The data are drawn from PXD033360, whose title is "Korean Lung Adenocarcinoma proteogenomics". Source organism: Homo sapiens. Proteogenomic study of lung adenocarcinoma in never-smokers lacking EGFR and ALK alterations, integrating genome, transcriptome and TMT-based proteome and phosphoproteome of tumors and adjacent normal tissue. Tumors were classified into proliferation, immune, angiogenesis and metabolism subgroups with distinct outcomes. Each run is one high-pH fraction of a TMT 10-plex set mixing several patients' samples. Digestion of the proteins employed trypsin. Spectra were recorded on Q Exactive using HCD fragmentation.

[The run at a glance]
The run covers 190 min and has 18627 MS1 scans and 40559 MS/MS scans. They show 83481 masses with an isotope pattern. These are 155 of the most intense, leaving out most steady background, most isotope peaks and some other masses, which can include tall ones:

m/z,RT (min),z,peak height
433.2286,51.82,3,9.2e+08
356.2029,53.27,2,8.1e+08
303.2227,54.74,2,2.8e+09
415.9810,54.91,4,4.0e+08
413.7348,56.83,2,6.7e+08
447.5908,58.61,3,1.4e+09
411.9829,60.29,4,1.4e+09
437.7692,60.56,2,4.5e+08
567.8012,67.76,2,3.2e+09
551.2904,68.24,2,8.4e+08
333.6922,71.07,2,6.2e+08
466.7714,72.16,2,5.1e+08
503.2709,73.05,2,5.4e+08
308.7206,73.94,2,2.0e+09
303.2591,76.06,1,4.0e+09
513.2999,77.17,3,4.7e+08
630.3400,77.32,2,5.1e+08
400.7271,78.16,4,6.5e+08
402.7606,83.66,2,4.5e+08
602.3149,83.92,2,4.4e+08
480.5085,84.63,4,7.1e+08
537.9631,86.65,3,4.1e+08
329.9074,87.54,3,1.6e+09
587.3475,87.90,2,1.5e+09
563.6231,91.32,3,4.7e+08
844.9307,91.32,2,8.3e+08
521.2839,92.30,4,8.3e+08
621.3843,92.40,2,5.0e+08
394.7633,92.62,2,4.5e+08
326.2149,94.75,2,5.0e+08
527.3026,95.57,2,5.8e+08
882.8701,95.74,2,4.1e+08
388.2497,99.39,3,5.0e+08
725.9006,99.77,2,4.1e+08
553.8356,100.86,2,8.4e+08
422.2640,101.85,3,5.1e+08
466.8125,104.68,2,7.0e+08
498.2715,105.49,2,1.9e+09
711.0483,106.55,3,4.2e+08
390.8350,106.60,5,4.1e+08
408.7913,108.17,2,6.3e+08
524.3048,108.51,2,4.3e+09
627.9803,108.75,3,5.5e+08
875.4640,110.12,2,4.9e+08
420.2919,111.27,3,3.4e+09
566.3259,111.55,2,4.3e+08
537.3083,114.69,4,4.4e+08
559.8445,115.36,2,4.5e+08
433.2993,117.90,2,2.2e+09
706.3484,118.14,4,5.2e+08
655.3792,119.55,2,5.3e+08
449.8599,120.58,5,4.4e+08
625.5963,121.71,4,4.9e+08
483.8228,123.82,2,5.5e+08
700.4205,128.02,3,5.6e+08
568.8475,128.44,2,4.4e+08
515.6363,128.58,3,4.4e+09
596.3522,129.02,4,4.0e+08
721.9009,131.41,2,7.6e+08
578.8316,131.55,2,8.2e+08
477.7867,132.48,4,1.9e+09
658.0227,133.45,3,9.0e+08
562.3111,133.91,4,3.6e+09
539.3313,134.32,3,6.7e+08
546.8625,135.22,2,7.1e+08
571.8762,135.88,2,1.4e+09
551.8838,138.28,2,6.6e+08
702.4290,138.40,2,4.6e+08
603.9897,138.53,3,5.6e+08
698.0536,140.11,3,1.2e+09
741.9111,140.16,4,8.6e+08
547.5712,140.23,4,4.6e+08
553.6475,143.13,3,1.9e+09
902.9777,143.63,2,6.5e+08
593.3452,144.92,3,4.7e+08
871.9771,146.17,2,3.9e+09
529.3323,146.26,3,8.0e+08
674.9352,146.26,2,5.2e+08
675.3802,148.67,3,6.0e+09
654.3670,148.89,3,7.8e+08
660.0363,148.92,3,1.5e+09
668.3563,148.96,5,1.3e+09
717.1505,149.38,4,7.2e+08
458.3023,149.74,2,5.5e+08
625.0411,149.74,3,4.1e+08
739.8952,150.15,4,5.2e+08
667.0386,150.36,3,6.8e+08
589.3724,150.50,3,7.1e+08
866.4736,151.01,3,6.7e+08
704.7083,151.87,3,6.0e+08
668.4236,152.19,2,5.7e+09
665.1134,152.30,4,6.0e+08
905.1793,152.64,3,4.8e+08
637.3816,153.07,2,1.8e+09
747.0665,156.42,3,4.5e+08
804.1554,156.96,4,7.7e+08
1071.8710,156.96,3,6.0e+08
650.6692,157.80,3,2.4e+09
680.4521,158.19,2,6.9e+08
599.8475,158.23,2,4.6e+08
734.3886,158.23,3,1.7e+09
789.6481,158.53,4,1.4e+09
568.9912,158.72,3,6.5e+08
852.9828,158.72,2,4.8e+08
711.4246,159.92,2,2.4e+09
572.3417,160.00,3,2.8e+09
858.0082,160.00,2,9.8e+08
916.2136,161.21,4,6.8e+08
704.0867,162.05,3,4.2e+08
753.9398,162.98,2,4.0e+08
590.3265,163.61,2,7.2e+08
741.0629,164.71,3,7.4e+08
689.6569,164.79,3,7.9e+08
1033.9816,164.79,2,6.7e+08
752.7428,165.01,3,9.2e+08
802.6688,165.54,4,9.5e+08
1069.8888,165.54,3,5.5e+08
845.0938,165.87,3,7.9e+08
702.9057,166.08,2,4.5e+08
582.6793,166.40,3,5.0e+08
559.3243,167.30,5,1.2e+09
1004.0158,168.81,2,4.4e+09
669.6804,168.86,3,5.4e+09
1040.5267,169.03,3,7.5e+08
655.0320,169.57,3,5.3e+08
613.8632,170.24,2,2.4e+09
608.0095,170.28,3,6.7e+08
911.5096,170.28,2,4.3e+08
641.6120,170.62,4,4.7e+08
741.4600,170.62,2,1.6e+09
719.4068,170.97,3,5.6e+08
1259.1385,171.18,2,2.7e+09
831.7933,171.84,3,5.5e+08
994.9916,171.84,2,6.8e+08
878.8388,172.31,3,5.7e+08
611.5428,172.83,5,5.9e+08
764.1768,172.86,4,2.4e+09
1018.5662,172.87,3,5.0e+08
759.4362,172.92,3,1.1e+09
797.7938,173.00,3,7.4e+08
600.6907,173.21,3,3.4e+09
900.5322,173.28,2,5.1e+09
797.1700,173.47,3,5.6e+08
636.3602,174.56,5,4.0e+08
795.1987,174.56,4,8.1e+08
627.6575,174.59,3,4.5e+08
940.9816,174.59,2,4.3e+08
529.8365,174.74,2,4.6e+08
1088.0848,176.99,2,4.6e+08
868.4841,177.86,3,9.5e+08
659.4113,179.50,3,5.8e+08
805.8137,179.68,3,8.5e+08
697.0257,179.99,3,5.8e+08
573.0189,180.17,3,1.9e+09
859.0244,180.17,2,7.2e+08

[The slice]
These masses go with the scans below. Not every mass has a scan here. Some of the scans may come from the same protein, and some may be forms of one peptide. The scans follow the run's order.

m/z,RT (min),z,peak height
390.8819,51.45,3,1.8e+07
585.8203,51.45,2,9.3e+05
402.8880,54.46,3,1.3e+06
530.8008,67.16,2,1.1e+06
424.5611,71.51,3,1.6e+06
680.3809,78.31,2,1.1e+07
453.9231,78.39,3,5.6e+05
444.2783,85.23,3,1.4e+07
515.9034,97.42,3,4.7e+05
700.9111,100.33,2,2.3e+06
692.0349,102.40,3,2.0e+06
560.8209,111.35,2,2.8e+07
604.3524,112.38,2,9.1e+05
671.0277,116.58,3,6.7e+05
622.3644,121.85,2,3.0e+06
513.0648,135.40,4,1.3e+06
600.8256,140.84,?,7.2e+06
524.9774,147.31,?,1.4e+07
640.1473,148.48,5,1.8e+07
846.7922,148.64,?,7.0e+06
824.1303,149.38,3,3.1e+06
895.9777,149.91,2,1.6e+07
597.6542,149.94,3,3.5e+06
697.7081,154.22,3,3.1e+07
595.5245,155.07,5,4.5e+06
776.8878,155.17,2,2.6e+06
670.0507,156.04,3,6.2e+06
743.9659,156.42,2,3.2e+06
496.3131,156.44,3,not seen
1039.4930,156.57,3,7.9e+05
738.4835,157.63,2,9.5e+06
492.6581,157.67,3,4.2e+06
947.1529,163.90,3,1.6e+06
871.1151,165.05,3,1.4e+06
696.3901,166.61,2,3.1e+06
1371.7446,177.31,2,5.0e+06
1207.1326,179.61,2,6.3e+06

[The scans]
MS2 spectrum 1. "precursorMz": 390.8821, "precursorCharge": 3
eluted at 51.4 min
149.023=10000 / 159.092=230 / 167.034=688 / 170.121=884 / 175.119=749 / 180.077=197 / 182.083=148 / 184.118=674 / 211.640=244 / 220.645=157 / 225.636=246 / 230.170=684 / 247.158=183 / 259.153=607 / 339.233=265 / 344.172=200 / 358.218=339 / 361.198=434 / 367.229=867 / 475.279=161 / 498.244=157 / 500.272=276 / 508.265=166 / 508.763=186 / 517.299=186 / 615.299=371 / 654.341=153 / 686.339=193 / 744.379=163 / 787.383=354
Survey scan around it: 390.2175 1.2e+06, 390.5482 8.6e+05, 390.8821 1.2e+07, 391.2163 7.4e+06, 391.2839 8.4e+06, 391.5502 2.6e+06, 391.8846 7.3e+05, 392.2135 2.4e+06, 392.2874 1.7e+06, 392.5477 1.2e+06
Explained peaks: b1 at 367.23, y1 at 175.12, intact tag at 230.17, b1++ at 184.12, y3++ at 259.15, y2 at 361.20, y4-NH3 at 615.30, y6-NH3 at 787.38, y3-NH3 at 500.27, a1 at 339.23, b2-H2O++ at 225.64, imm(W) at 159.09, y2-NH3 at 344.17, y5-NH3 at 686.34, y3 at 517.30, b4 at 654.34
Plausible peptides:
- [TMT6plex]-HTADRWR (prob. 0.98)
Protein: Heat shock protein beta-1 (HSPB1, P04792)

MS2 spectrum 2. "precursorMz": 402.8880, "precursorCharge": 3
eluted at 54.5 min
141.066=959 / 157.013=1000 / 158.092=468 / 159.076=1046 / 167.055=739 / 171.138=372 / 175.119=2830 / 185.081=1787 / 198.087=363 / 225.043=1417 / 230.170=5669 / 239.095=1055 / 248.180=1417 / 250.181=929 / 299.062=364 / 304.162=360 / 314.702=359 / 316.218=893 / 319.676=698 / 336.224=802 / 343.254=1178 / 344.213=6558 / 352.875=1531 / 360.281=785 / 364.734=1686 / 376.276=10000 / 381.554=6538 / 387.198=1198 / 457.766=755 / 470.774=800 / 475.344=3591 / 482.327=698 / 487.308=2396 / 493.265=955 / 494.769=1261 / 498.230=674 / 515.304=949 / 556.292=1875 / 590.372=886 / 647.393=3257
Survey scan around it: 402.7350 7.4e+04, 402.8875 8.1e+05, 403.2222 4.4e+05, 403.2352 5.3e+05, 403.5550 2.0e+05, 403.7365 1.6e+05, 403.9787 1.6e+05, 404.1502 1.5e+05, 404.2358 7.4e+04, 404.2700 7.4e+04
Explained peaks: parent-CH4SO+++ at 381.55, intact tag at 230.17, y1 at 175.12, y3-CH4SO at 387.20, b1 at 343.25, b2++ at 250.18, b2-NH3 at 482.33, y1-NH3 at 158.09, y2 at 304.16, b3++ at 314.70
Plausible peptides:
- [TMT6plex]-LREQM[Oxidation]ER (prob. 0.90)
Protein: Medium-chain acyl-CoA ligase ACSF2, mitochondrial (ACSF2, Q96CM8)

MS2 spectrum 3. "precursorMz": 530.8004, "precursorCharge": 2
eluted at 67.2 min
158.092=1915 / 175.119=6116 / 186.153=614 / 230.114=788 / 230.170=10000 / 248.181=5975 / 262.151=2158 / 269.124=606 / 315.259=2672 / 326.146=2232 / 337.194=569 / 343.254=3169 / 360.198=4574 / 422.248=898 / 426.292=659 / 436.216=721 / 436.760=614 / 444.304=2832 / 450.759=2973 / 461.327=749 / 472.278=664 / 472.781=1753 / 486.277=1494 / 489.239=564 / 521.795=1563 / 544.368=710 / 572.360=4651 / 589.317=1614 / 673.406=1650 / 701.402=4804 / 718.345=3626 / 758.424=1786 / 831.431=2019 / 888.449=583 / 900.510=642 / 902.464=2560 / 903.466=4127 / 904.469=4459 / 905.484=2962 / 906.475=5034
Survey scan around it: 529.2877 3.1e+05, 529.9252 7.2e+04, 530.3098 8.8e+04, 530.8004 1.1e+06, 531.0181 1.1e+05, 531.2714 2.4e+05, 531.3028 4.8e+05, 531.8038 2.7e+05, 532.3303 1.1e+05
Explained peaks: intact tag at 230.17, y1 at 175.12, b4 at 701.40, b3 at 572.36, y3 at 360.20, y6 at 718.35, b1 at 343.25, b2 at 444.30, a1 at 315.26, y1-NH3 at 158.09, b5 at 758.42, a4 at 673.41, parent-H2O++ at 521.80, int TQ at 230.11, a3 at 544.37, b2-H2O at 426.29, y4 at 489.24
Plausible peptides:
- [TMT6plex]-ITQEGQR (prob. 0.99)
Protein: Transforming acidic coiled-coil-containing protein 3 (TACC3, Q9Y6A5)

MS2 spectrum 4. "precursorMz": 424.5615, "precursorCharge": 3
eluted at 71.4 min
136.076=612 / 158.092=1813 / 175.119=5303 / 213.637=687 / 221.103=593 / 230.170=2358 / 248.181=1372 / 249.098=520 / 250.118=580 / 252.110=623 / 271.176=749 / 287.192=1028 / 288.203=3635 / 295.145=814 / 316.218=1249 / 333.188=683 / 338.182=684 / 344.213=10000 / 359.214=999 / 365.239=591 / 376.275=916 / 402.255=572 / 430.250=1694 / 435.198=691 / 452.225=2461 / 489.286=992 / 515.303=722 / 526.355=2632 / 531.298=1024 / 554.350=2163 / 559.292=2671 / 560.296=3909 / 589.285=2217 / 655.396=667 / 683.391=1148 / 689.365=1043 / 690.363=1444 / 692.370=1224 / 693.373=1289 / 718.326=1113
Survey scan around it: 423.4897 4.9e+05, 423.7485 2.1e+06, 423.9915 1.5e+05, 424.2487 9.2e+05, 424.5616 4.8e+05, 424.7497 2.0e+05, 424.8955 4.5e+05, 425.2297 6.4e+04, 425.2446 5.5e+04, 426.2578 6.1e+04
Explained peaks: b2 at 344.21, y1 at 175.12, a4 at 526.36, y3 at 452.23, intact tag at 230.17, y4 at 589.29, b4 at 554.35, y1-NH3 at 158.09, a2 at 316.22, b5 at 683.39, y5 at 718.33, b1 at 287.19, y4++ at 295.15, y3-NH3 at 435.20, y2 at 338.18, a5 at 655.40, int HN at 252.11, imm(Y) at 136.08
Plausible peptides:
- [TMT6plex]-GGPLEHNYR (prob. 0.99)
Protein: Carbonic anhydrase 5B, mitochondrial (CA5B, Q9Y2D0)

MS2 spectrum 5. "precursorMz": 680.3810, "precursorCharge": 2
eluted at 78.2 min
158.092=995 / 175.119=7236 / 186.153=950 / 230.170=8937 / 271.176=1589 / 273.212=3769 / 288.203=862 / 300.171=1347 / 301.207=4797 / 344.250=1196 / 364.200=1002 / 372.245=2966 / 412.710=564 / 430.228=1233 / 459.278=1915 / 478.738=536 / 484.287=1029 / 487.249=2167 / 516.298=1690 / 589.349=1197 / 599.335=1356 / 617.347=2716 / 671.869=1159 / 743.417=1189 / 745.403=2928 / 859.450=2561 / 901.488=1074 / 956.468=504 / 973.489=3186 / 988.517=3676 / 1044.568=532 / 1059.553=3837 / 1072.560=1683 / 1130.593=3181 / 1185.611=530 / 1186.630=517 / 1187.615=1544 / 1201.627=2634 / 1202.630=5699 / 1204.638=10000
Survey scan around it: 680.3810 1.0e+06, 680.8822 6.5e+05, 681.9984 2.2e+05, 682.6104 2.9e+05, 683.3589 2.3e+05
Explained peaks: intact tag at 230.17, y1 at 175.12, b1 at 301.21, y10 at 1059.55, a1 at 273.21, y9 at 988.52, b8 at 973.49, b2 at 372.25, b6 at 745.40, b5 at 617.35, b7 at 859.45, b3 at 459.28, b4 at 516.30, b9 at 1072.56, y2-NH3 at 271.18, b5-H2O at 599.34, a5 at 589.35, a2 at 344.25, y6 at 743.42, parent-NH3++ at 671.87, y8 at 901.49, y4-NH3 at 484.29, y1-NH3 at 158.09, y2 at 288.20, a9 at 1044.57, b8-NH3 at 956.47
Plausible peptides:
- [TMT6plex]-AASGTQNNVLR (prob. 0.99)
Protein: Complement component C7 (C7, P10643)

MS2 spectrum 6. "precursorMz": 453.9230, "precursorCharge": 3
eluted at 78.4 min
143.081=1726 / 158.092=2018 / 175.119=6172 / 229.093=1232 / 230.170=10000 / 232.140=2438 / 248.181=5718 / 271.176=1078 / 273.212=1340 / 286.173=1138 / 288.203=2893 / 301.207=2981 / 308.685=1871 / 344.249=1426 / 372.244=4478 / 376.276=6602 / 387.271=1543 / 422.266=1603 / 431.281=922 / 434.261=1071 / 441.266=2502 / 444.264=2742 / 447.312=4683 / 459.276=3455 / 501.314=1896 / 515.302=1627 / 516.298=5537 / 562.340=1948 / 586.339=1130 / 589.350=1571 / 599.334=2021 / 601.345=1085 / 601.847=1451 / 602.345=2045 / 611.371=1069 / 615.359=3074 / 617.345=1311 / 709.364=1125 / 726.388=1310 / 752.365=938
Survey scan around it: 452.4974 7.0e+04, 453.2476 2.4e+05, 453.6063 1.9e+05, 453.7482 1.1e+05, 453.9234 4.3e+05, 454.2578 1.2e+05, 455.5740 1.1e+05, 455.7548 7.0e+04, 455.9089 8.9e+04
The same neutral mass as scan 5, in a different charge state and at about the same time. The peaks in common include scan 5's b1, b2, b3, b4, b5, y1 and y2.
Explained peaks: intact tag at 230.17, y1 at 175.12, b4 at 516.30, b2 at 372.24, b3 at 459.28, y5 at 615.36, b1 at 301.21, y2 at 288.20, b3-H2O at 441.27, b5-H2O at 599.33, y1-NH3 at 158.09, y4 at 501.31, a5 at 589.35, y3 at 387.27, a2 at 344.25, a1 at 273.21, b5 at 617.35, y6-NH3 at 726.39, int NN at 229.09, y2-NH3 at 271.18, a3 at 431.28
Plausible peptides:
- [TMT6plex]-AASGTQNNVLR (prob. 0.99)
Protein: Complement component C7 (C7, P10643)

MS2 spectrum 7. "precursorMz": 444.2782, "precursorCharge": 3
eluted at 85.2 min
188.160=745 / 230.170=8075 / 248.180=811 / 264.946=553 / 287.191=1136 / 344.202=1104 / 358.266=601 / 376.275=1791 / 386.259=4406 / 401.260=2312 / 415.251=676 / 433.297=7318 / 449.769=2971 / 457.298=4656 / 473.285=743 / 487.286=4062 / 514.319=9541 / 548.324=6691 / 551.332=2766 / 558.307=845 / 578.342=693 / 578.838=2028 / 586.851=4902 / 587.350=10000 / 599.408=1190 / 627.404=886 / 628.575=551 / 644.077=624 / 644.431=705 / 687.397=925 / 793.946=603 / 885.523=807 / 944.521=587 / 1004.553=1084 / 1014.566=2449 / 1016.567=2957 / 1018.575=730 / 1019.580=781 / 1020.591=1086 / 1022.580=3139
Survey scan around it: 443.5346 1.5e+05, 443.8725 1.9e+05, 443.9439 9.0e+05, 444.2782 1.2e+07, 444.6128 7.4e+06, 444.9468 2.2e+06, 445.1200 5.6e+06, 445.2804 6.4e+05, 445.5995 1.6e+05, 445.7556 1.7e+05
Explained peaks: b4 at 514.32, intact tag at 230.17, y2 at 433.30, y3 at 548.32, b3 at 457.30, b2 at 386.26, b7++ at 449.77, y1 at 376.28, a5 at 599.41, b1 at 287.19, y4-NH3++ at 344.20, y4-NH3 at 687.40, b5 at 627.40, y7++ at 473.29, a2 at 358.27
Plausible peptides:
- [TMT6plex]-GVAGLRDGK[TMT6plex] (prob. 0.99)
Protein: Endoplasmic reticulum transmembrane helix translocase (ATP13A1, Q9HD20)

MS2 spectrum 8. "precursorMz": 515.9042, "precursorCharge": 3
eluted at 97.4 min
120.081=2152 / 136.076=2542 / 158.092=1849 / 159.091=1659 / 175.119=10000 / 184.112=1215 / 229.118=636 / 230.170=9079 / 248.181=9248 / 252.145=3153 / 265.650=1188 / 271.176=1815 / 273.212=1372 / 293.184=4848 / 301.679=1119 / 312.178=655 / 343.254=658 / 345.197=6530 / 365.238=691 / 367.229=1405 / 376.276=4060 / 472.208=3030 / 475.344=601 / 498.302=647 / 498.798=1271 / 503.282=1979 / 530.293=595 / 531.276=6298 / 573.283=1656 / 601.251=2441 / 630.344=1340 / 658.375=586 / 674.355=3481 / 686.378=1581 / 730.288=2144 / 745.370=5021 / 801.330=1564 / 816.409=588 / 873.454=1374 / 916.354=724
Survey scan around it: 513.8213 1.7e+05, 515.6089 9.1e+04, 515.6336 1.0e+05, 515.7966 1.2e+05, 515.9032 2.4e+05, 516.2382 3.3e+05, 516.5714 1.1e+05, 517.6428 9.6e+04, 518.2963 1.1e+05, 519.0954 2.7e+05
Explained peaks: y1 at 175.12, intact tag at 230.17, b1 at 345.20, b2 at 531.28, b4 at 745.37, y3 at 472.21, y4 at 601.25, y5 at 730.29, a2 at 503.28, y1-NH3 at 158.09, imm(W) at 159.09, y6 at 801.33, b3 at 630.34, y7 at 916.35, y2 at 312.18, b5 at 816.41
Plausible peptides:
- [TMT6plex]-DWVDAEEC[Carbamidomethyl]HR (prob. 0.99)
Protein: Hepatocyte growth factor-regulated tyrosine kinase substrate (HGS, O14964)

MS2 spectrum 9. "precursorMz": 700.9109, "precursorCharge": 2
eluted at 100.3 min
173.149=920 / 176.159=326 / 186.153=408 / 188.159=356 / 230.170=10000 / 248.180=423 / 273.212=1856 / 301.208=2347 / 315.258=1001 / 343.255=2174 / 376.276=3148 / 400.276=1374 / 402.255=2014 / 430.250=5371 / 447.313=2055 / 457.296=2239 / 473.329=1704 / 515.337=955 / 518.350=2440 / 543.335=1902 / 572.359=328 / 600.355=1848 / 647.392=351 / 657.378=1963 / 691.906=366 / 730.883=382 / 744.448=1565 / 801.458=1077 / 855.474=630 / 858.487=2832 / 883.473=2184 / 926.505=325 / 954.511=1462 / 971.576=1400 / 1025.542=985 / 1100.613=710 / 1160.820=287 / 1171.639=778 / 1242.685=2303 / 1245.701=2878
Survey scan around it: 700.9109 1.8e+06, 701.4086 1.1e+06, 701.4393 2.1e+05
Explained peaks: intact tag at 230.17, b2 at 430.25, y1 at 376.28, y7 at 858.49, y3 at 518.35, b1 at 301.21, b7 at 883.47, y2 at 447.31, a2 at 402.26, b5 at 657.38, b3 at 543.34, a1 at 273.21, b4 at 600.36, y5 at 744.45, b8 at 954.51, y8 at 971.58, b9 at 1025.54, a3 at 515.34, y9 at 1100.61, a7 at 855.47, parent-H2O++ at 691.91, y4 at 647.39, a4 at 572.36
Plausible peptides:
- [TMT6plex]-AQ[Deamidated]LGGPEAAK[TMT6plex] (prob. 0.99)
Protein: Heat shock protein beta-1 (HSPB1, P04792)

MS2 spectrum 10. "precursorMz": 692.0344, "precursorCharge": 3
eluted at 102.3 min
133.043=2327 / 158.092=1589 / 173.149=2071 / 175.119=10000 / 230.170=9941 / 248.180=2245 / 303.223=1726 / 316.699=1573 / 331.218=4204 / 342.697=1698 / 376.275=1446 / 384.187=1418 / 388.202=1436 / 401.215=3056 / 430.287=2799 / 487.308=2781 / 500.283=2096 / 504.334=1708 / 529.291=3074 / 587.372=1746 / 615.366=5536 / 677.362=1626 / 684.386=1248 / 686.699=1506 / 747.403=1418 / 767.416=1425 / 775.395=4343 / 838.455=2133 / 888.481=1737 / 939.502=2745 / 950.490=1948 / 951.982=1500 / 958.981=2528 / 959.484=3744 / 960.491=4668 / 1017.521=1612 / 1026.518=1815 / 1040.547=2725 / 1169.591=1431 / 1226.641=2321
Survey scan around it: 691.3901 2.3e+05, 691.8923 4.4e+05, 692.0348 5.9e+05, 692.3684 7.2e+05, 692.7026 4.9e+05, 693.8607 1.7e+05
Explained peaks: y1 at 175.12, intact tag at 230.17, b4 at 615.37, b5 at 775.40, b1 at 331.22, y9++ at 529.29, y3 at 401.22, b2 at 430.29, b3 at 487.31, y8-NH3 at 939.50, y9-NH3 at 1040.55, imm(C(cam)) at 133.04, y7-NH3 at 838.46, y4 at 500.28, b15++ at 950.49, a4 at 587.37, b6 at 888.48, a1 at 303.22, b7 at 1017.52, y1-NH3 at 158.09, y10-NH3 at 1169.59, y6-NH3 at 767.42, y3-NH3 at 384.19, a5 at 747.40
Plausible peptides:
- [TMT6plex]-TVGQC[Carbamidomethyl]LETTAQRVPER (prob. 0.99)
Protein: Medium-chain acyl-CoA ligase ACSF2, mitochondrial (ACSF2, Q96CM8)

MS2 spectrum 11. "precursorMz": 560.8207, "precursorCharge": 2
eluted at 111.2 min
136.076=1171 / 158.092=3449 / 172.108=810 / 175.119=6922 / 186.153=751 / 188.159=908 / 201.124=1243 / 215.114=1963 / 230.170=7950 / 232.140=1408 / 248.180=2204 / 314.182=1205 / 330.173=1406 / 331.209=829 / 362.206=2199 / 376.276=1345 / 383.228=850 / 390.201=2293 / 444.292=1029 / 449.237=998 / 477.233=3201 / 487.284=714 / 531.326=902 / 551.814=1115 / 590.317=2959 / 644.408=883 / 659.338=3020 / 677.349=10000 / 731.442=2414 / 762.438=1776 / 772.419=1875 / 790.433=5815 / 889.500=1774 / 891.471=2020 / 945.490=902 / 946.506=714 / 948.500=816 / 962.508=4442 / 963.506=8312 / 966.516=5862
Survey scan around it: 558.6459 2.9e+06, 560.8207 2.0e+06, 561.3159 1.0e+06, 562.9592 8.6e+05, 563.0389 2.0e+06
Explained peaks: b4 at 677.35, intact tag at 230.17, y1 at 175.12, b5 at 790.43, y1-NH3 at 158.09, b2 at 477.23, b4-H2O at 659.34, b3 at 590.32, y7 at 731.44, b1 at 390.20, a1 at 362.21, y2-NH3 at 215.11, b5-H2O at 772.42, a5 at 762.44, b6 at 889.50, y2 at 232.14, int SL at 201.12, y3-NH3 at 314.18, parent-H2O++ at 551.81, y4 at 444.29, a2 at 449.24, y5 at 531.33, y6 at 644.41, y3 at 331.21
Plausible peptides:
- [TMT6plex]-C[Carbamidomethyl]SLSLVGR (prob. 0.99)
Protein: Four and a half LIM domains protein 2 (FHL2, Q14192)

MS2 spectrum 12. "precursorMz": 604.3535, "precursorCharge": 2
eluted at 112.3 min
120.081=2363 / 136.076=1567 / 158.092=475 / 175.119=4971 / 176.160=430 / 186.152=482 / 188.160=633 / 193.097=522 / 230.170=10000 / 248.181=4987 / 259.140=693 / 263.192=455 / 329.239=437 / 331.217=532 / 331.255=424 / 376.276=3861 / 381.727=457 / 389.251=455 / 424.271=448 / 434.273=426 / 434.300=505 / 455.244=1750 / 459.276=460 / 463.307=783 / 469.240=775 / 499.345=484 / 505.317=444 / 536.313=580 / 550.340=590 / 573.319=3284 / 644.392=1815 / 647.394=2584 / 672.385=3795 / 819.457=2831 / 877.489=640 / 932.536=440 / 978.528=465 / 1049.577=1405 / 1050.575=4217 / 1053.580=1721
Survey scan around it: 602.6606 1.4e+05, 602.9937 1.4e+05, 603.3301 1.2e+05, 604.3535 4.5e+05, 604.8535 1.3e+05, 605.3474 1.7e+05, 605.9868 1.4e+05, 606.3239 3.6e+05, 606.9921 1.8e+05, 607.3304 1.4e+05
Explained peaks: intact tag at 230.17, y1 at 175.12, b4 at 672.39, b3 at 573.32, b5 at 819.46, imm(F) at 120.08, a4 at 644.39, y2-NH3 at 259.14, y7 at 877.49, y4 at 536.31, b1 at 331.22, y1-NH3 at 158.09, b2 at 459.28, y3 at 389.25, b6 at 932.54
Plausible peptides:
- [TMT6plex]-TQNVFLTR (prob. 0.99)
Protein: Serine/threonine-protein kinase Nek4 (NEK4, P51957)

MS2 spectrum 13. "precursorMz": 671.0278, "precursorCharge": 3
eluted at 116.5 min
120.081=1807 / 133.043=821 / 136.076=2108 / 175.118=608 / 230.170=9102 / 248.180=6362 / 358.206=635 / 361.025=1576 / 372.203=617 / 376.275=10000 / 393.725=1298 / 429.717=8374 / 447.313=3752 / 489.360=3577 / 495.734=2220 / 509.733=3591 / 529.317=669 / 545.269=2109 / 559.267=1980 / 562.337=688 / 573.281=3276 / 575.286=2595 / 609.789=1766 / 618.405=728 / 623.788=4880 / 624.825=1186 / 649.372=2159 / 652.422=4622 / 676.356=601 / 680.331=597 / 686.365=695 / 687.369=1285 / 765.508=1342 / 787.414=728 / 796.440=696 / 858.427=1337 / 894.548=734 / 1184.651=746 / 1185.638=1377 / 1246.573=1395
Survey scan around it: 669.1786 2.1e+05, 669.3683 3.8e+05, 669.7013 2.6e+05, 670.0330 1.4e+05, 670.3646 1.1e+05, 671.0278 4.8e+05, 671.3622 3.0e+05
Explained peaks: y1 at 376.28, intact tag at 230.17, b5++ at 429.72, b8++ at 623.79, y3 at 652.42, b6++ at 509.73, y2 at 489.36, imm(Y) at 136.08, b7++ at 559.27, b8 at 1246.57, y4 at 765.51, b5 at 858.43, imm(C(cam)) at 133.04, y5 at 894.55, b4++ at 372.20, b9++ at 680.33
Plausible peptides:
- [TMT6plex]-RNNEDC[Carbamidomethyl]VEIYIK[TMT6plex] (prob. 0.99)
Protein: P-selectin (SELP, P16109)

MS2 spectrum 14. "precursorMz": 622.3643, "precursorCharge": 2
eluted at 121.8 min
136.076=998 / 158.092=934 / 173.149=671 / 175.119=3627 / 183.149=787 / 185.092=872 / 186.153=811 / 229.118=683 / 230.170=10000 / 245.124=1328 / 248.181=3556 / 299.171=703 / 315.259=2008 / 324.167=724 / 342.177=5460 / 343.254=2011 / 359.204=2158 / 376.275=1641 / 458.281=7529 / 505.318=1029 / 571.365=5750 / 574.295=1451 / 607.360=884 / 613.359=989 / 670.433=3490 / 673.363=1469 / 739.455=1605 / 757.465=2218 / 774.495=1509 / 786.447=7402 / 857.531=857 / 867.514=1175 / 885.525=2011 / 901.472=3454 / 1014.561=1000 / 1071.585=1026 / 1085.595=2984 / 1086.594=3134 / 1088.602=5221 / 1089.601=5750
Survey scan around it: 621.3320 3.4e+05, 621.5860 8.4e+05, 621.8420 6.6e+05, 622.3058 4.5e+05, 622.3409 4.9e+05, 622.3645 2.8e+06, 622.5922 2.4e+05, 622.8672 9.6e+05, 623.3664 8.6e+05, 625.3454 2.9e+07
Explained peaks: intact tag at 230.17, b2 at 458.28, y7 at 786.45, b3 at 571.37, y3-NH3 at 342.18, y1 at 175.12, b4 at 670.43, y8 at 901.47, b5 at 757.47, y3 at 359.20, b1 at 343.25, b6 at 885.53, a1 at 315.26, b5-H2O at 739.46, y6 at 673.36, y5 at 574.30, y2-NH3 at 245.12, b6-H2O at 867.51, parent-H2O++ at 613.36, y1-NH3 at 158.09, int PS at 185.09, a6 at 857.53, int DL at 229.12
Plausible peptides:
- [TMT6plex]-LDLVSQPSR (prob. 0.99)
Protein: Glutathione S-transferase theta-2B (GSTT2B, P0CG30) (or a close relative)

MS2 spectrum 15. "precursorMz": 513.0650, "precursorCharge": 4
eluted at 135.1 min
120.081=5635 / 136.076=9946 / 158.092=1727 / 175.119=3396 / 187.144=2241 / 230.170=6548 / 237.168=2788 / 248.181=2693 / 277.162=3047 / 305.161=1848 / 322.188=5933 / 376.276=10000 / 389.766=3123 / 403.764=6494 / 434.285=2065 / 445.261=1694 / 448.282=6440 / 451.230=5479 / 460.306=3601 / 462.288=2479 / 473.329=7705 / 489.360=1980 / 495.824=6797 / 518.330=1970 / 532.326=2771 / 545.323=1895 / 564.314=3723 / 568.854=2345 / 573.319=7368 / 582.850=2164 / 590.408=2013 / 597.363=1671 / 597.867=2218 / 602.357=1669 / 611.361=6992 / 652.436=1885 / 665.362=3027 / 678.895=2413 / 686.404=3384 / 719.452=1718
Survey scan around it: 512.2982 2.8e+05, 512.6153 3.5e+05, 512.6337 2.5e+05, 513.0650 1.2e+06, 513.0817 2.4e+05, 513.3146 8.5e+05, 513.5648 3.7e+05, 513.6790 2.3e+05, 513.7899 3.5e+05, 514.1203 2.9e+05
Explained peaks: y1 at 376.28, y2 at 473.33, b7++ at 495.82, intact tag at 230.17, b5++ at 403.76, int LAH at 322.19, imm(F) at 120.08, b6++ at 460.31, y2++ at 237.17, b4-NH3 at 652.44
Plausible peptides:
- [TMT6plex]-RVLAHLAPLFDNPK[TMT6plex] (prob. 0.90)
Protein: Integrator complex subunit 3 (INTS3, Q68E01)

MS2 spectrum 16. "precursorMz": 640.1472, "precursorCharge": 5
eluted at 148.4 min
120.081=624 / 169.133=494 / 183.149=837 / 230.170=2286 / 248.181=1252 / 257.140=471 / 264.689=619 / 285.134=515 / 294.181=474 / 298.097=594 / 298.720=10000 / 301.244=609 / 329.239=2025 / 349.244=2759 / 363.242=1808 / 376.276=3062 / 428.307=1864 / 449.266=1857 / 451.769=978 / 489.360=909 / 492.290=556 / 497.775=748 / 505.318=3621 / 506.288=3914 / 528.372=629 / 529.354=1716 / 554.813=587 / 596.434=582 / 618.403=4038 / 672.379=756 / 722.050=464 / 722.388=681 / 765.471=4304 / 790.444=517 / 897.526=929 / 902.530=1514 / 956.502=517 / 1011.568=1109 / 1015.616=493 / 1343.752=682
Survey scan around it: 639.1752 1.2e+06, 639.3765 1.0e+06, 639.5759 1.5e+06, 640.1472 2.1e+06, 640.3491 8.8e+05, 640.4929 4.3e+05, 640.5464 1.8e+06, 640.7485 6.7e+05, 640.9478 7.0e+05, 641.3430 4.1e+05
Explained peaks: y4 at 765.47, y3 at 618.40, y2 at 505.32, y1 at 376.28, intact tag at 230.17, b1 at 329.24, b2 at 428.31, y5 at 902.53, b8-CH4SO at 1011.57, y5++ at 451.77, b7-CH4SO at 897.53, y9++ at 672.38, y9 at 1343.75, imm(F) at 120.08, a1 at 301.24, int C[Carbamidomethyl]H at 298.10, y11++ at 790.44, y14++ at 956.50, int HF at 285.13, y6 at 1015.62, int HF-CO at 257.14
Plausible peptides:
- [TMT6plex]-VVM[Oxidation]ITGDNPLTAC[Carbamidomethyl]HVAQELHFIEK[TMT6plex] (prob. 0.90)
Protein: Endoplasmic reticulum transmembrane helix translocase (ATP13A1, Q9HD20)

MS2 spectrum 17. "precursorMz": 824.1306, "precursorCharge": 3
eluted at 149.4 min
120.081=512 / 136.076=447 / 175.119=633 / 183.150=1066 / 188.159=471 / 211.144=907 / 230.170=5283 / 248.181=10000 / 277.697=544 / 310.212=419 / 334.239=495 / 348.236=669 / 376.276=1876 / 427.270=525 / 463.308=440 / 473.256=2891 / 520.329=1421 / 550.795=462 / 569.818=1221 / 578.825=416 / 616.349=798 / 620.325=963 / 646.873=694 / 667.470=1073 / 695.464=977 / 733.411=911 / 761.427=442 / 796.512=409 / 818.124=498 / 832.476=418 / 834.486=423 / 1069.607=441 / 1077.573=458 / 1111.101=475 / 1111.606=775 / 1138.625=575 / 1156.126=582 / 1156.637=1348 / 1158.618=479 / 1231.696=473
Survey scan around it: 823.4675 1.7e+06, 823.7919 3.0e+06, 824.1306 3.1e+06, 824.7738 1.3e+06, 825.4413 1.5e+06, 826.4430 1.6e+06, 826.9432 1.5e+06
Explained peaks: none made
Plausible peptides: unknown

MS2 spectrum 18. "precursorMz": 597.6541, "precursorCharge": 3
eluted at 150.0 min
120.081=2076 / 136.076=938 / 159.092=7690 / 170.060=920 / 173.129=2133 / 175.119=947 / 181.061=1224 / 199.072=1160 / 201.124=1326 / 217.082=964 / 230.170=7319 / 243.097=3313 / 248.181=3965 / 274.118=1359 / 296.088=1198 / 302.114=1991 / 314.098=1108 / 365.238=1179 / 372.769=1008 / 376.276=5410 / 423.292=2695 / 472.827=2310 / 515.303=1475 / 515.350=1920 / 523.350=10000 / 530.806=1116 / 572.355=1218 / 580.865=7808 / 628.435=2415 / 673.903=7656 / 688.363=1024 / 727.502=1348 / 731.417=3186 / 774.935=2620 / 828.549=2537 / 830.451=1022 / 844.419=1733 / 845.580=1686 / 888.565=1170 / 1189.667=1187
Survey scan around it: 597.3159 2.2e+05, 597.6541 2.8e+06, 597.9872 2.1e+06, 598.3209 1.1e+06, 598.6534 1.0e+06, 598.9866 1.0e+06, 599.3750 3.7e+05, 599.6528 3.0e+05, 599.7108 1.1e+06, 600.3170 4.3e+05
Explained peaks: y7++ at 523.35, y8++ at 580.87, imm(W) at 159.09, y9++ at 673.90, intact tag at 230.17, y1 at 376.28, b2 at 243.10, y10++ at 731.42, y5++ at 423.29, y11++ at 774.94, y5-NH3 at 828.55, y3-NH3 at 628.44, y6++ at 472.83, int TV-CO at 173.13, int DW at 302.11, y2-NH3 at 515.35, y5 at 845.58, int DW-CO at 274.12, y4-NH3 at 727.50, int TV at 201.12, y8-NH3++ at 572.36, int ES-H2O at 199.07, y12-H2O++ at 830.45, y4++ at 372.77, int ES at 217.08
Plausible peptides:
- [Acetyl]-AESDWDTVTVLRK[TMT6plex] (prob. 0.99)
Protein: Endothelial differentiation-related factor 1 (EDF1, O60869)

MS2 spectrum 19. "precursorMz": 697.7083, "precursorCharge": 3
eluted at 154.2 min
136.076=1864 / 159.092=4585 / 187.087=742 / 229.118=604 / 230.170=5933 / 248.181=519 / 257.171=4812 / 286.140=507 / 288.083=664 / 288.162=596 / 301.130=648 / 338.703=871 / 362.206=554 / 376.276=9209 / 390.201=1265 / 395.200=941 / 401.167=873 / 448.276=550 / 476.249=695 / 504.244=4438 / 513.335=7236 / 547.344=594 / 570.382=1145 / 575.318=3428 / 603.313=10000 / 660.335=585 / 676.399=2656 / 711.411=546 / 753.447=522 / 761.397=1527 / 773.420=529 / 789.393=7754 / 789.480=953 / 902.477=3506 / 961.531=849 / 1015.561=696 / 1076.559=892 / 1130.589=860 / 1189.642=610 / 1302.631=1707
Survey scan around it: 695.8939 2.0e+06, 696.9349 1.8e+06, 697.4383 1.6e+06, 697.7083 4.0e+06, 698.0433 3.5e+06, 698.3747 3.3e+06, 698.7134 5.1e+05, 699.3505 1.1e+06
Explained peaks: b3 at 603.31, y1 at 376.28, b4 at 789.39, y2 at 513.34, intact tag at 230.17, y2++ at 257.17, imm(W) at 159.09, b2 at 504.24, b5 at 902.48, a3 at 575.32, y3 at 676.40, imm(Y) at 136.08, b9 at 1302.63, a4 at 761.40, b1 at 390.20, y4 at 789.48, y7 at 1076.56, int LDGD at 401.17, y3++ at 338.70, b7 at 1130.59, y6 at 961.53, b6 at 1015.56, a2 at 476.25, int DGD at 288.08, int YH at 301.13, y8 at 1189.64, int LD at 229.12, a1 at 362.21, int LDG at 286.14
Plausible peptides:
- [TMT6plex]-C[Carbamidomethyl]NVWILDGDLYHK[TMT6plex] (prob. 0.99)
Protein: Cytoplasmic dynein 1 light intermediate chain 1 (DYNC1LI1, Q9Y6G9) (or a close relative)

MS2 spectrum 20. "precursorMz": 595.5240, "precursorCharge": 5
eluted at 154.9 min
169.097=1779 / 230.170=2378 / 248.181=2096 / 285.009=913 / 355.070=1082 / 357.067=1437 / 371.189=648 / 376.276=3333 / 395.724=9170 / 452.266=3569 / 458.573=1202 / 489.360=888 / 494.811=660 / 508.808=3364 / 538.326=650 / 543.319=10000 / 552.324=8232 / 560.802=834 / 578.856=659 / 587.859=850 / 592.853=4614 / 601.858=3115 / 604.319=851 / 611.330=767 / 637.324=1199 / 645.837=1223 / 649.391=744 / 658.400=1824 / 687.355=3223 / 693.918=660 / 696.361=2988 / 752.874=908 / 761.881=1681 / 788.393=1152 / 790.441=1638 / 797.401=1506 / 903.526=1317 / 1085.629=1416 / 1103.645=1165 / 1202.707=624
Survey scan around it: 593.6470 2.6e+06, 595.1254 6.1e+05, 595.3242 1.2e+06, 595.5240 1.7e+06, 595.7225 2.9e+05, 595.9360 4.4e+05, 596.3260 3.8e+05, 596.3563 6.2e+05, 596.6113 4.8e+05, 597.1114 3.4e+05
Explained peaks: b8-H2O++ at 543.32, b5++ at 395.72, b8++ at 552.32, b9-H2O++ at 592.85, b6++ at 452.27, b7++ at 508.81, y1 at 376.28, b9++ at 601.86, intact tag at 230.17, b10++ at 658.40, b5 at 790.44, b8-H2O at 1085.63, b6 at 903.53, b8 at 1103.65, y2 at 489.36, y8++ at 604.32, y7++ at 560.80, y3 at 649.39, b11++ at 693.92, int AADI at 371.19, b9 at 1202.71
Plausible peptides:
- [TMT6plex]-RFAADIISVLAMTM[Oxidation]SGEREC[Carbamidomethyl]LK[TMT6plex] via the M+1 peak (prob. 0.55)
- [TMT6plex]-RFAADIISVLAM[Oxidation]TMSGEREC[Carbamidomethyl]LK[TMT6plex] via the M+1 peak (prob. 0.45)
Same sequence; the site is what is uncertain.
Protein: 26S proteasome non-ATPase regulatory subunit 2 (PSMD2, Q13200)

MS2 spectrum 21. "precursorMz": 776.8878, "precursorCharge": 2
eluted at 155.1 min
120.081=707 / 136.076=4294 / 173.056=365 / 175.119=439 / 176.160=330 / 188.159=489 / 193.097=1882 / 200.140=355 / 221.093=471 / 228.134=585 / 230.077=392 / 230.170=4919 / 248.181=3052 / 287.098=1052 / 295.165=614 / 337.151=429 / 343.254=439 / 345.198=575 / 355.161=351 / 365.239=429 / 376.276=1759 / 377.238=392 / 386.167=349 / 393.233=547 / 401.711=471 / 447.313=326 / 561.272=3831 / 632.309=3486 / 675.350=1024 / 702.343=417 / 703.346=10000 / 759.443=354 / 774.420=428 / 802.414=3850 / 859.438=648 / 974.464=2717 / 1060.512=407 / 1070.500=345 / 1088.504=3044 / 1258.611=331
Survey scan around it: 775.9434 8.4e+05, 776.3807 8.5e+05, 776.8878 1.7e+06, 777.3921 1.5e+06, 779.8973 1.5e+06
Explained peaks: b5 at 703.35, intact tag at 230.17, imm(Y) at 136.08, b6 at 802.41, b3 at 561.27, b4 at 632.31, b9 at 1088.50, b8 at 974.46, int GY-CO at 193.10, int GDN at 287.10, a5 at 675.35, b7 at 859.44, y2 at 295.17, int NI at 228.13, b1 at 345.20, int GY at 221.09, a6 at 774.42, a9 at 1060.51, int DN at 230.08, int GD at 173.06, int NI-CO at 200.14, int VGDN at 386.17, b9-H2O at 1070.50, b11 at 1258.61
Plausible peptides:
- [TMT6plex]-DTDAAVGDNIGYI (prob. 0.99)
Protein: Actin-related protein 2/3 complex subunit 2 (ARPC2, O15144)

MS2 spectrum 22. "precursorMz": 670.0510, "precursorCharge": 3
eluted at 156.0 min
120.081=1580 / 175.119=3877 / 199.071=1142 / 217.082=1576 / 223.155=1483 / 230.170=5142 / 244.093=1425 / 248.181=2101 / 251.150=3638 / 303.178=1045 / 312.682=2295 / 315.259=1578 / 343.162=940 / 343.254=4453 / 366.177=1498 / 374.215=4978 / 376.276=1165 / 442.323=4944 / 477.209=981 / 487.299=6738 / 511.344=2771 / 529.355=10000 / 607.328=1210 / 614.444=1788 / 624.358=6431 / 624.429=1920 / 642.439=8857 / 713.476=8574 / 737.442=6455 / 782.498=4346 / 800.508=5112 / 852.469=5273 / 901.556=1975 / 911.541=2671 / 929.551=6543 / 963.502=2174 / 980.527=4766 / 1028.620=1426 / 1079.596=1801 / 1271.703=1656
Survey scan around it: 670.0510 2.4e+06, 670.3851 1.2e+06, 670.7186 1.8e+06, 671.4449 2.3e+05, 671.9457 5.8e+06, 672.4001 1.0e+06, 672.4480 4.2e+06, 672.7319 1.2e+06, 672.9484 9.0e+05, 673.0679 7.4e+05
Explained peaks: b3 at 529.36, b4 at 642.44, b5 at 713.48, y4 at 487.30, b7 at 929.55, y6 at 737.44, y5 at 624.36, y7 at 852.47, intact tag at 230.17, b6 at 800.51, y3 at 374.22, b2 at 442.32, y8 at 980.53, b1 at 343.25, b6-H2O at 782.50, y1 at 175.12, int LH at 251.15, b3-H2O at 511.34, b7-H2O at 911.54, y5++ at 312.68, y8-NH3 at 963.50, a7 at 901.56, b4-H2O at 624.43, y9 at 1079.60, a4 at 614.44, b10 at 1271.70, a1 at 315.26, int SE at 217.08, int DLH at 366.18, int LH-CO at 223.16, b8 at 1028.62, int QD at 244.09, y5-NH3 at 607.33, int SE-H2O at 199.07, y2 at 303.18, int VQD at 343.16
Plausible peptides:
- [TMT6plex]-LVSLASEVQDLHLAQR (prob. 0.99)
Protein: Membrane-bound acylglycerophosphatidylinositol O-acyltransferase MBOAT7 (MBOAT7, Q96N66)

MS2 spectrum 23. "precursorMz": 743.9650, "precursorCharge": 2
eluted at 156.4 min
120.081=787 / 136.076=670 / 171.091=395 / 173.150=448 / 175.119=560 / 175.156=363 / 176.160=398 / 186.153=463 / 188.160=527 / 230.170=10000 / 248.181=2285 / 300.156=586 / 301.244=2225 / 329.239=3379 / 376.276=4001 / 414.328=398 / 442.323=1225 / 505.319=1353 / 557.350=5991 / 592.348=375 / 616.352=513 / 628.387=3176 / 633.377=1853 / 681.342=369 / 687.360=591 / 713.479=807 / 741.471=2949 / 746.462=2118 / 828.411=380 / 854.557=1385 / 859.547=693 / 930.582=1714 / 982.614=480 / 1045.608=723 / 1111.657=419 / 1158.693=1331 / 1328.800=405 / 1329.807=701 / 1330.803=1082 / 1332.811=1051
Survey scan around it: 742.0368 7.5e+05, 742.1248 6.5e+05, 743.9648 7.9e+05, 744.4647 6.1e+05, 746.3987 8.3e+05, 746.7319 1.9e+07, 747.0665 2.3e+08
Explained peaks: intact tag at 230.17, b3 at 557.35, y1 at 376.28, b1 at 329.24, b4 at 628.39, b5 at 741.47, a1 at 301.24, y4 at 746.46, y3 at 633.38, y6 at 930.58, b6 at 854.56, y2 at 505.32, y8 at 1158.69, b2 at 442.32, a5 at 713.48, y7 at 1045.61, y5 at 859.55, int LDA at 300.16, y3-NH3 at 616.35, b7 at 982.61, b8 at 1111.66, a2 at 414.33
Plausible peptides:
- [TMT6plex]-VLDAIIQEK[TMT6plex] (prob. 0.99)
Protein: Structural maintenance of chromosomes protein 4 (SMC4, Q9NTJ3)

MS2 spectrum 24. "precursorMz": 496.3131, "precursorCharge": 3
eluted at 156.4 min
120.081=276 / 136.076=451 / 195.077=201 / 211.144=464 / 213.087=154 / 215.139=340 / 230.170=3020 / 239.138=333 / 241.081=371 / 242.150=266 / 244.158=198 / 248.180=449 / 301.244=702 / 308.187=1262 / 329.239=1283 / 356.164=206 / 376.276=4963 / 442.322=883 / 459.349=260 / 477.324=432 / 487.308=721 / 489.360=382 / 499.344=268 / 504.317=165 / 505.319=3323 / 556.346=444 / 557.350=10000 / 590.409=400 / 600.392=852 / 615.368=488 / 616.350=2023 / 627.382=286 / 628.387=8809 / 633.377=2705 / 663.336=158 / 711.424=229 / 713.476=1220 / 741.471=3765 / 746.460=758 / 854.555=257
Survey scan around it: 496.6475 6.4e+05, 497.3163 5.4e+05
Same neutral mass as scan 23, at another charge and at about the same time. Recurring here: that scan's b3, b4, b5, b6, y1, y2, y3 and y4.
Explained peaks: b3 at 557.35, b4 at 628.39, y1 at 376.28, b5 at 741.47, y2 at 505.32, intact tag at 230.17, y3 at 633.38, y3-NH3 at 616.35, b1 at 329.24, y3-H2O++ at 308.19, a5 at 713.48, b2 at 442.32, a4 at 600.39, y4 at 746.46, y2-H2O at 487.31, a1 at 301.24, y3-H2O at 615.37, int IQ at 242.15, b6 at 854.56, y2-H2O++ at 244.16
Plausible peptides:
- [TMT6plex]-VLDAIIQEK[TMT6plex] (prob. 0.99)
Protein: Structural maintenance of chromosomes protein 4 (SMC4, Q9NTJ3)

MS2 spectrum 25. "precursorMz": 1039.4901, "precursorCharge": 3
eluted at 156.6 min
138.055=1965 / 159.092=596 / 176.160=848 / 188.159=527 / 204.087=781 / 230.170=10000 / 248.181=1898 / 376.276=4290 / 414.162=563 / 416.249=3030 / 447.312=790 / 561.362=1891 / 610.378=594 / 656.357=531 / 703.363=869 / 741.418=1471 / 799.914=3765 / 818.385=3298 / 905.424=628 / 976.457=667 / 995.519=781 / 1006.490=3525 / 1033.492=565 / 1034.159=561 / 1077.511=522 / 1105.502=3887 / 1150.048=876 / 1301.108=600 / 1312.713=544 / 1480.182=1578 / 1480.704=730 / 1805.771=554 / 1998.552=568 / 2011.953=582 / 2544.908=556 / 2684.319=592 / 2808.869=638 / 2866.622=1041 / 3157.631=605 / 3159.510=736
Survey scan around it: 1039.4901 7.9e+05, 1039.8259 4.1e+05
Explained peaks: intact tag at 230.17, y1 at 376.28, b8 at 1105.50, y11++ at 799.91, y15++ at 1006.49, b5 at 818.39, b1 at 416.25, y4 at 741.42, y18++ at 1150.05, b4 at 703.36, y2 at 447.31, y6-NH3 at 995.52, b7 at 976.46, b6 at 905.42, imm(W) at 159.09, y3 at 610.38, parent-H2O+++ at 1033.49, int PNSD at 414.16, b15 at 1805.77, y8++ at 656.36, a8 at 1077.51
Plausible peptides:
- [TMT6plex]-WTGEDSAEPNSDSAEWIRDMYAK[TMT6plex] (prob. 0.99)
Protein: Extracellular superoxide dismutase [Cu-Zn] (SOD3, P08294)

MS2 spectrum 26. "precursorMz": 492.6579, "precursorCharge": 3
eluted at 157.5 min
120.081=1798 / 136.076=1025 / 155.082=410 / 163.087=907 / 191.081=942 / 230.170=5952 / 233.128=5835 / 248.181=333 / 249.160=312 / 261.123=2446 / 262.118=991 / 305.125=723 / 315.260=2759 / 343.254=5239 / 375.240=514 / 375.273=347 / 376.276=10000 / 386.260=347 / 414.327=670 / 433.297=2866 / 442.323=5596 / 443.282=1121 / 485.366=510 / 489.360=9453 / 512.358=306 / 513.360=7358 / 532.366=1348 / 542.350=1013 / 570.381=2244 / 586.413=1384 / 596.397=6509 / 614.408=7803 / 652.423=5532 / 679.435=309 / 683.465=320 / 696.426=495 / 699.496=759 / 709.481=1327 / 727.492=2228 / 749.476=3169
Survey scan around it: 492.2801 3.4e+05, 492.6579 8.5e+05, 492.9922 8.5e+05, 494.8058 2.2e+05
Explained peaks: y1 at 376.28, y2 at 489.36, b4 at 614.41, b3 at 513.36, b4-H2O at 596.40, intact tag at 230.17, int PY-CO at 233.13, b2 at 442.32, y3 at 652.42, b1 at 343.25, y4 at 749.48, a1 at 315.26, int PY at 261.12, b5 at 727.49, a4 at 586.41, b5-H2O at 709.48, imm(Y) at 136.08, a5 at 699.50, a2 at 414.33, y4++ at 375.24, a3 at 485.37
Plausible peptides:
- [TMT6plex]-IVATLPYIK[TMT6plex] (prob. 0.99)
Protein: DNA-directed RNA polymerase II subunit RPB2 (POLR2B, P30876)

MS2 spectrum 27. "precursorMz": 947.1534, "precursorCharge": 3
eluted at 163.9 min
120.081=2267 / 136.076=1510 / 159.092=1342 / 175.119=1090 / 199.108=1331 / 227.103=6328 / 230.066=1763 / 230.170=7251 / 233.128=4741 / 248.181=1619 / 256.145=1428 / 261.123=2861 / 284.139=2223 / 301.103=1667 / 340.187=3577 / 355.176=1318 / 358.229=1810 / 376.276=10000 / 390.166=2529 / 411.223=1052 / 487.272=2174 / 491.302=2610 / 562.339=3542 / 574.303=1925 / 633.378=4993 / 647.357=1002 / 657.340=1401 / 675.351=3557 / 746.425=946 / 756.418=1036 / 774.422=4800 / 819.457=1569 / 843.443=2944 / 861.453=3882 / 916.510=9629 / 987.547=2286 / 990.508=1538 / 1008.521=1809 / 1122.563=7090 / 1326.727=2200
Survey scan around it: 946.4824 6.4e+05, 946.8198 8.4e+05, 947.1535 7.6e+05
Explained peaks: none made
Plausible peptides: unassigned

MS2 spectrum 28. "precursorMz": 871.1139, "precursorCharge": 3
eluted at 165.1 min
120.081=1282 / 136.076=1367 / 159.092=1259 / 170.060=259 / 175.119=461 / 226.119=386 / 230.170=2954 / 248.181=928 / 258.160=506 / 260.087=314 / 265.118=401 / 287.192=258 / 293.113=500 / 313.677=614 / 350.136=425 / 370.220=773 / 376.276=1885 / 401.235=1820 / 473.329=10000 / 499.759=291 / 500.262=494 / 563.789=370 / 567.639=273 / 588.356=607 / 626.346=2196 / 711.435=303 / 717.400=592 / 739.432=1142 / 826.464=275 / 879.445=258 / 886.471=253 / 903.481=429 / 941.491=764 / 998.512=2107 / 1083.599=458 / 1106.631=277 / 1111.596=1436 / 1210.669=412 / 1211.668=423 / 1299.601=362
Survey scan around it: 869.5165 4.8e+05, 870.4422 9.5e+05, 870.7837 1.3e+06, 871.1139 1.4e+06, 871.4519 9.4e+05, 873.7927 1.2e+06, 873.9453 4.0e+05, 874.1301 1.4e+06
Explained peaks: y2 at 473.33, intact tag at 230.17, b4 at 626.35, b8 at 998.51, y1 at 376.28, b2 at 401.24, b9 at 1111.60, imm(Y) at 136.08, imm(F) at 120.08, imm(W) at 159.09, b5 at 739.43, b7 at 941.49, y3 at 588.36, y4 at 717.40, int YE at 293.11, a9 at 1083.60, y5 at 903.48, int YEG at 350.14, b10 M+1 at 1211.67, b10 at 1210.67, int YE-CO at 265.12, int PQ at 226.12, int SDG at 260.09, a5 at 711.44, b6 at 826.46, b1 at 287.19
Plausible peptides:
- [TMT6plex]-GNPQLSDGLVYEGFWEDPK[TMT6plex] via the M+2 peak (prob. 0.99)
Protein: Indoleamine 2,3-dioxygenase 1 (IDO1, P14902)

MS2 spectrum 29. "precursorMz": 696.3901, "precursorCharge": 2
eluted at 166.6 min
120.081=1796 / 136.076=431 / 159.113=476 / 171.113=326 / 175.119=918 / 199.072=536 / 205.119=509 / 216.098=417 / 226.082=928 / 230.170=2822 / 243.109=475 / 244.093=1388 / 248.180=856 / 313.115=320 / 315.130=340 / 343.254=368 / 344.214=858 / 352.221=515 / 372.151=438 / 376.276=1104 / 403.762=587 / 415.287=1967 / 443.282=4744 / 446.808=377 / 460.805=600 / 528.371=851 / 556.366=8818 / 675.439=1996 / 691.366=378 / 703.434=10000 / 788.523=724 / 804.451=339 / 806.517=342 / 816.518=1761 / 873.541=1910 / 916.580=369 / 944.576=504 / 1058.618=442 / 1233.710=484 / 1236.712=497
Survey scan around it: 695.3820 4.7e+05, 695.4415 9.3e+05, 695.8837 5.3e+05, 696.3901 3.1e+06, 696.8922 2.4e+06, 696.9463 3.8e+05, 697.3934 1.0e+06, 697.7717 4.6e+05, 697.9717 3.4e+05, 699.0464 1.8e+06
Explained peaks: b5 at 703.43, b4 at 556.37, b3 at 443.28, intact tag at 230.17, a5 at 675.44, a3 at 415.29, b7 at 873.54, imm(F) at 120.08, b6 at 816.52, int NE at 244.09, int NE-H2O at 226.08, b2 at 344.21, a4 at 528.37, a6 at 788.52, y2 at 205.12, b8 at 944.58, int GAN at 243.11, b9 at 1058.62, int GANE at 372.15, int NE-CO at 216.10, a8 at 916.58, int ANE at 315.13, int IG at 171.11
Plausible peptides:
- [TMT6plex]-GGVLFIGANESV (prob. 0.99)
Protein: Mannose-6-phosphate isomerase (MPI, P34949)

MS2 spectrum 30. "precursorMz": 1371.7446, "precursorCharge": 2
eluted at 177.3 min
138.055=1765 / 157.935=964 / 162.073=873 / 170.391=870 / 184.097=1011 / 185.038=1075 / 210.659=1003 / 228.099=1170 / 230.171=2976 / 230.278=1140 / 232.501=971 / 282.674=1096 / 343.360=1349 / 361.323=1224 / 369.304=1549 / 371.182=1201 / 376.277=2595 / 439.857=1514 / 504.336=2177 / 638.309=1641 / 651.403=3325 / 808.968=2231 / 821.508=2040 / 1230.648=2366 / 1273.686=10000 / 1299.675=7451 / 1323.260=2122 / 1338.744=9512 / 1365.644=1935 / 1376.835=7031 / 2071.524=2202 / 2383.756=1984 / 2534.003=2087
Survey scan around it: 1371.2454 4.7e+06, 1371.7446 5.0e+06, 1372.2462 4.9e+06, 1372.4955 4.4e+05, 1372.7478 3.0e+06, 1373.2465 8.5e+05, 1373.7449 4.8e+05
Explained peaks: none made
Plausible peptides: not identified

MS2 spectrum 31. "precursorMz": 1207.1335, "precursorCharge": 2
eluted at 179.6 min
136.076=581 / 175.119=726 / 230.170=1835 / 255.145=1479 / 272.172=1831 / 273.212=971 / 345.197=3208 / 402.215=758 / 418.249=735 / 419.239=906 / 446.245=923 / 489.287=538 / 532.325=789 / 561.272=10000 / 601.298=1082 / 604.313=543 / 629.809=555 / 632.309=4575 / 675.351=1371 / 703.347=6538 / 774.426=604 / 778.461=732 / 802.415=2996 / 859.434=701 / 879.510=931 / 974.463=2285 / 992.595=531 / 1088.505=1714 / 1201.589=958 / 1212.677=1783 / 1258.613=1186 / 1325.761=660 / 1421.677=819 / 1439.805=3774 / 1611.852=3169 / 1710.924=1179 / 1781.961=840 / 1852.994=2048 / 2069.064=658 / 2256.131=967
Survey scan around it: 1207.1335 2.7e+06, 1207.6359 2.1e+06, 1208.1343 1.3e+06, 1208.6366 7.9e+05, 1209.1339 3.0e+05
Compared with scan 21, the neutral mass is about 860.49 Da heavier. Shared peaks include scan 21's b3, b4, b5, b6, b7, b8, b9 and b11.
Explained peaks: b3 at 561.27, b5 at 703.35, b4 at 632.31, y12 at 1439.81, b1 at 345.20, y14 at 1611.85, b6 at 802.42, b8 at 974.46, y17 at 1852.99, intact tag at 230.17, y2 at 272.17, y10 at 1212.68, b9 at 1088.51, y2-NH3 at 255.15, a5 at 675.35, b11 at 1258.61, y15 at 1710.92, b10 at 1201.59, y7 at 879.51, b2 at 446.25, y3 at 419.24, y16 at 1781.96, b12 at 1421.68, y4 at 532.33, y3-NH3 at 402.22, a2 at 418.25, y6 at 778.46, y1 at 175.12, b7 at 859.43, y11 at 1325.76, y19 at 2069.06, imm(Y) at 136.08, a4 at 604.31, y8 at 992.60
Plausible peptides:
- [TMT6plex]-DTDAAVGDNIGYITFVLFPR (prob. 0.99)
Protein: Actin-related protein 2/3 complex subunit 2 (ARPC2, O15144)

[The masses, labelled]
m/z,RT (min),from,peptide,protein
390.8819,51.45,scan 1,[TMT6plex]-HTADRWR,HSPB1
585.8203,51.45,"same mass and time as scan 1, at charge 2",[TMT6plex]-HTADRWR,HSPB1
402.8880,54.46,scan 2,[TMT6plex]-LREQM[Oxidation]ER,ACSF2
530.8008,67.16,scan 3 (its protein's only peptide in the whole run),[TMT6plex]-ITQEGQR,TACC3 (rests on one peptide)
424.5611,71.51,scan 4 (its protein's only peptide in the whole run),[TMT6plex]-GGPLEHNYR,CA5B (rests on one peptide)
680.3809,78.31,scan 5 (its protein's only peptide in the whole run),[TMT6plex]-AASGTQNNVLR,C7 (rests on one peptide)
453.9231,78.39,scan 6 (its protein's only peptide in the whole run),[TMT6plex]-AASGTQNNVLR,C7 (rests on one peptide)
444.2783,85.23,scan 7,[TMT6plex]-GVAGLRDGK[TMT6plex],ATP13A1
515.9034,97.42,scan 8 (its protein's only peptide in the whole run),[TMT6plex]-DWVDAEEC[Carbamidomethyl]HR,HGS (rests on one peptide)
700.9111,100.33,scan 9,[TMT6plex]-AQ[Deamidated]LGGPEAAK[TMT6plex],HSPB1
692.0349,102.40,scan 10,[TMT6plex]-TVGQC[Carbamidomethyl]LETTAQRVPER,ACSF2
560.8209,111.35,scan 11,[TMT6plex]-C[Carbamidomethyl]SLSLVGR,FHL2
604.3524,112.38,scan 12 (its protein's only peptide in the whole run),[TMT6plex]-TQNVFLTR,NEK4 (rests on one peptide)
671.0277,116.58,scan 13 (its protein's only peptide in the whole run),[TMT6plex]-RNNEDC[Carbamidomethyl]VEIYIK[TMT6plex],SELP (rests on one peptide)
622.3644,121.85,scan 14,[TMT6plex]-LDLVSQPSR,GSTT2B (or a close relative)
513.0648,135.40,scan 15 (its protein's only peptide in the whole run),[TMT6plex]-RVLAHLAPLFDNPK[TMT6plex],INTS3 (rests on one peptide)
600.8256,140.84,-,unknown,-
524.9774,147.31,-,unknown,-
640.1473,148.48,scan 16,[TMT6plex]-VVM[Oxidation]ITGDNPLTAC[Carbamidomethyl]HVAQELHFIEK[TMT6plex],ATP13A1
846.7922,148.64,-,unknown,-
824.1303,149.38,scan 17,unknown,-
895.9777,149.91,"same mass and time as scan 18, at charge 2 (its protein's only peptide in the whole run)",[Acetyl]-AESDWDTVTVLRK[TMT6plex],EDF1 (rests on one peptide)
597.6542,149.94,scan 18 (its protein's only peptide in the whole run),[Acetyl]-AESDWDTVTVLRK[TMT6plex],EDF1 (rests on one peptide)
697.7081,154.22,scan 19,[TMT6plex]-C[Carbamidomethyl]NVWILDGDLYHK[TMT6plex],DYNC1LI1 (or a close relative)
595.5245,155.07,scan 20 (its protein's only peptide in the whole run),[TMT6plex]-RFAADIISVLAMTM[Oxidation]SGEREC[Carbamidomethyl]LK[TMT6plex] via the M+1 peak (site uncertain),PSMD2 (rests on one peptide)
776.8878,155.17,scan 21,[TMT6plex]-DTDAAVGDNIGYI,ARPC2
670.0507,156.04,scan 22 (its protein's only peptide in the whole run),[TMT6plex]-LVSLASEVQDLHLAQR,MBOAT7 (rests on one peptide)
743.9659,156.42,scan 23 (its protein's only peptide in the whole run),[TMT6plex]-VLDAIIQEK[TMT6plex],SMC4 (rests on one peptide)
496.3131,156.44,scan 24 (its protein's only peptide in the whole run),[TMT6plex]-VLDAIIQEK[TMT6plex],SMC4 (rests on one peptide)
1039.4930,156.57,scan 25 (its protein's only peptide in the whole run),[TMT6plex]-WTGEDSAEPNSDSAEWIRDMYAK[TMT6plex],SOD3 (rests on one peptide)
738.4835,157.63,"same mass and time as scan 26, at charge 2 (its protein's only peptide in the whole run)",[TMT6plex]-IVATLPYIK[TMT6plex],POLR2B (rests on one peptide)
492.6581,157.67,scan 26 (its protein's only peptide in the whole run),[TMT6plex]-IVATLPYIK[TMT6plex],POLR2B (rests on one peptide)
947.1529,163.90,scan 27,unknown,-
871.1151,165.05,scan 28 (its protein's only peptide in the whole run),[TMT6plex]-GNPQLSDGLVYEGFWEDPK[TMT6plex] via the M+2 peak,IDO1 (rests on one peptide)
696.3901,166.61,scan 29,[TMT6plex]-GGVLFIGANESV,MPI
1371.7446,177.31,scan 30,unknown,-
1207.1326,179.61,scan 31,[TMT6plex]-DTDAAVGDNIGYITFVLFPR,ARPC2

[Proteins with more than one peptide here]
- Scans 1 and 9: 2 peptides of Heat shock protein beta-1 (HSPB1, P04792). These scans cover residues 90-96 and 189-198 of its 205 residues.
- Scans 2 and 10: 2 peptides of Medium-chain acyl-CoA ligase ACSF2, mitochondrial (ACSF2, Q96CM8). These scans cover residues 73-88 and 605-611 of its 615 residues.
- Scans 7 and 16: 2 peptides of Endoplasmic reticulum transmembrane helix translocase (ATP13A1, Q9HD20). These scans cover residues 547-555 and 743-766 of its 1204 residues.
- Scans 21 and 31: 2 peptides of Actin-related protein 2/3 complex subunit 2 (ARPC2, O15144). These scans cover residues 211-230 of its 300 residues.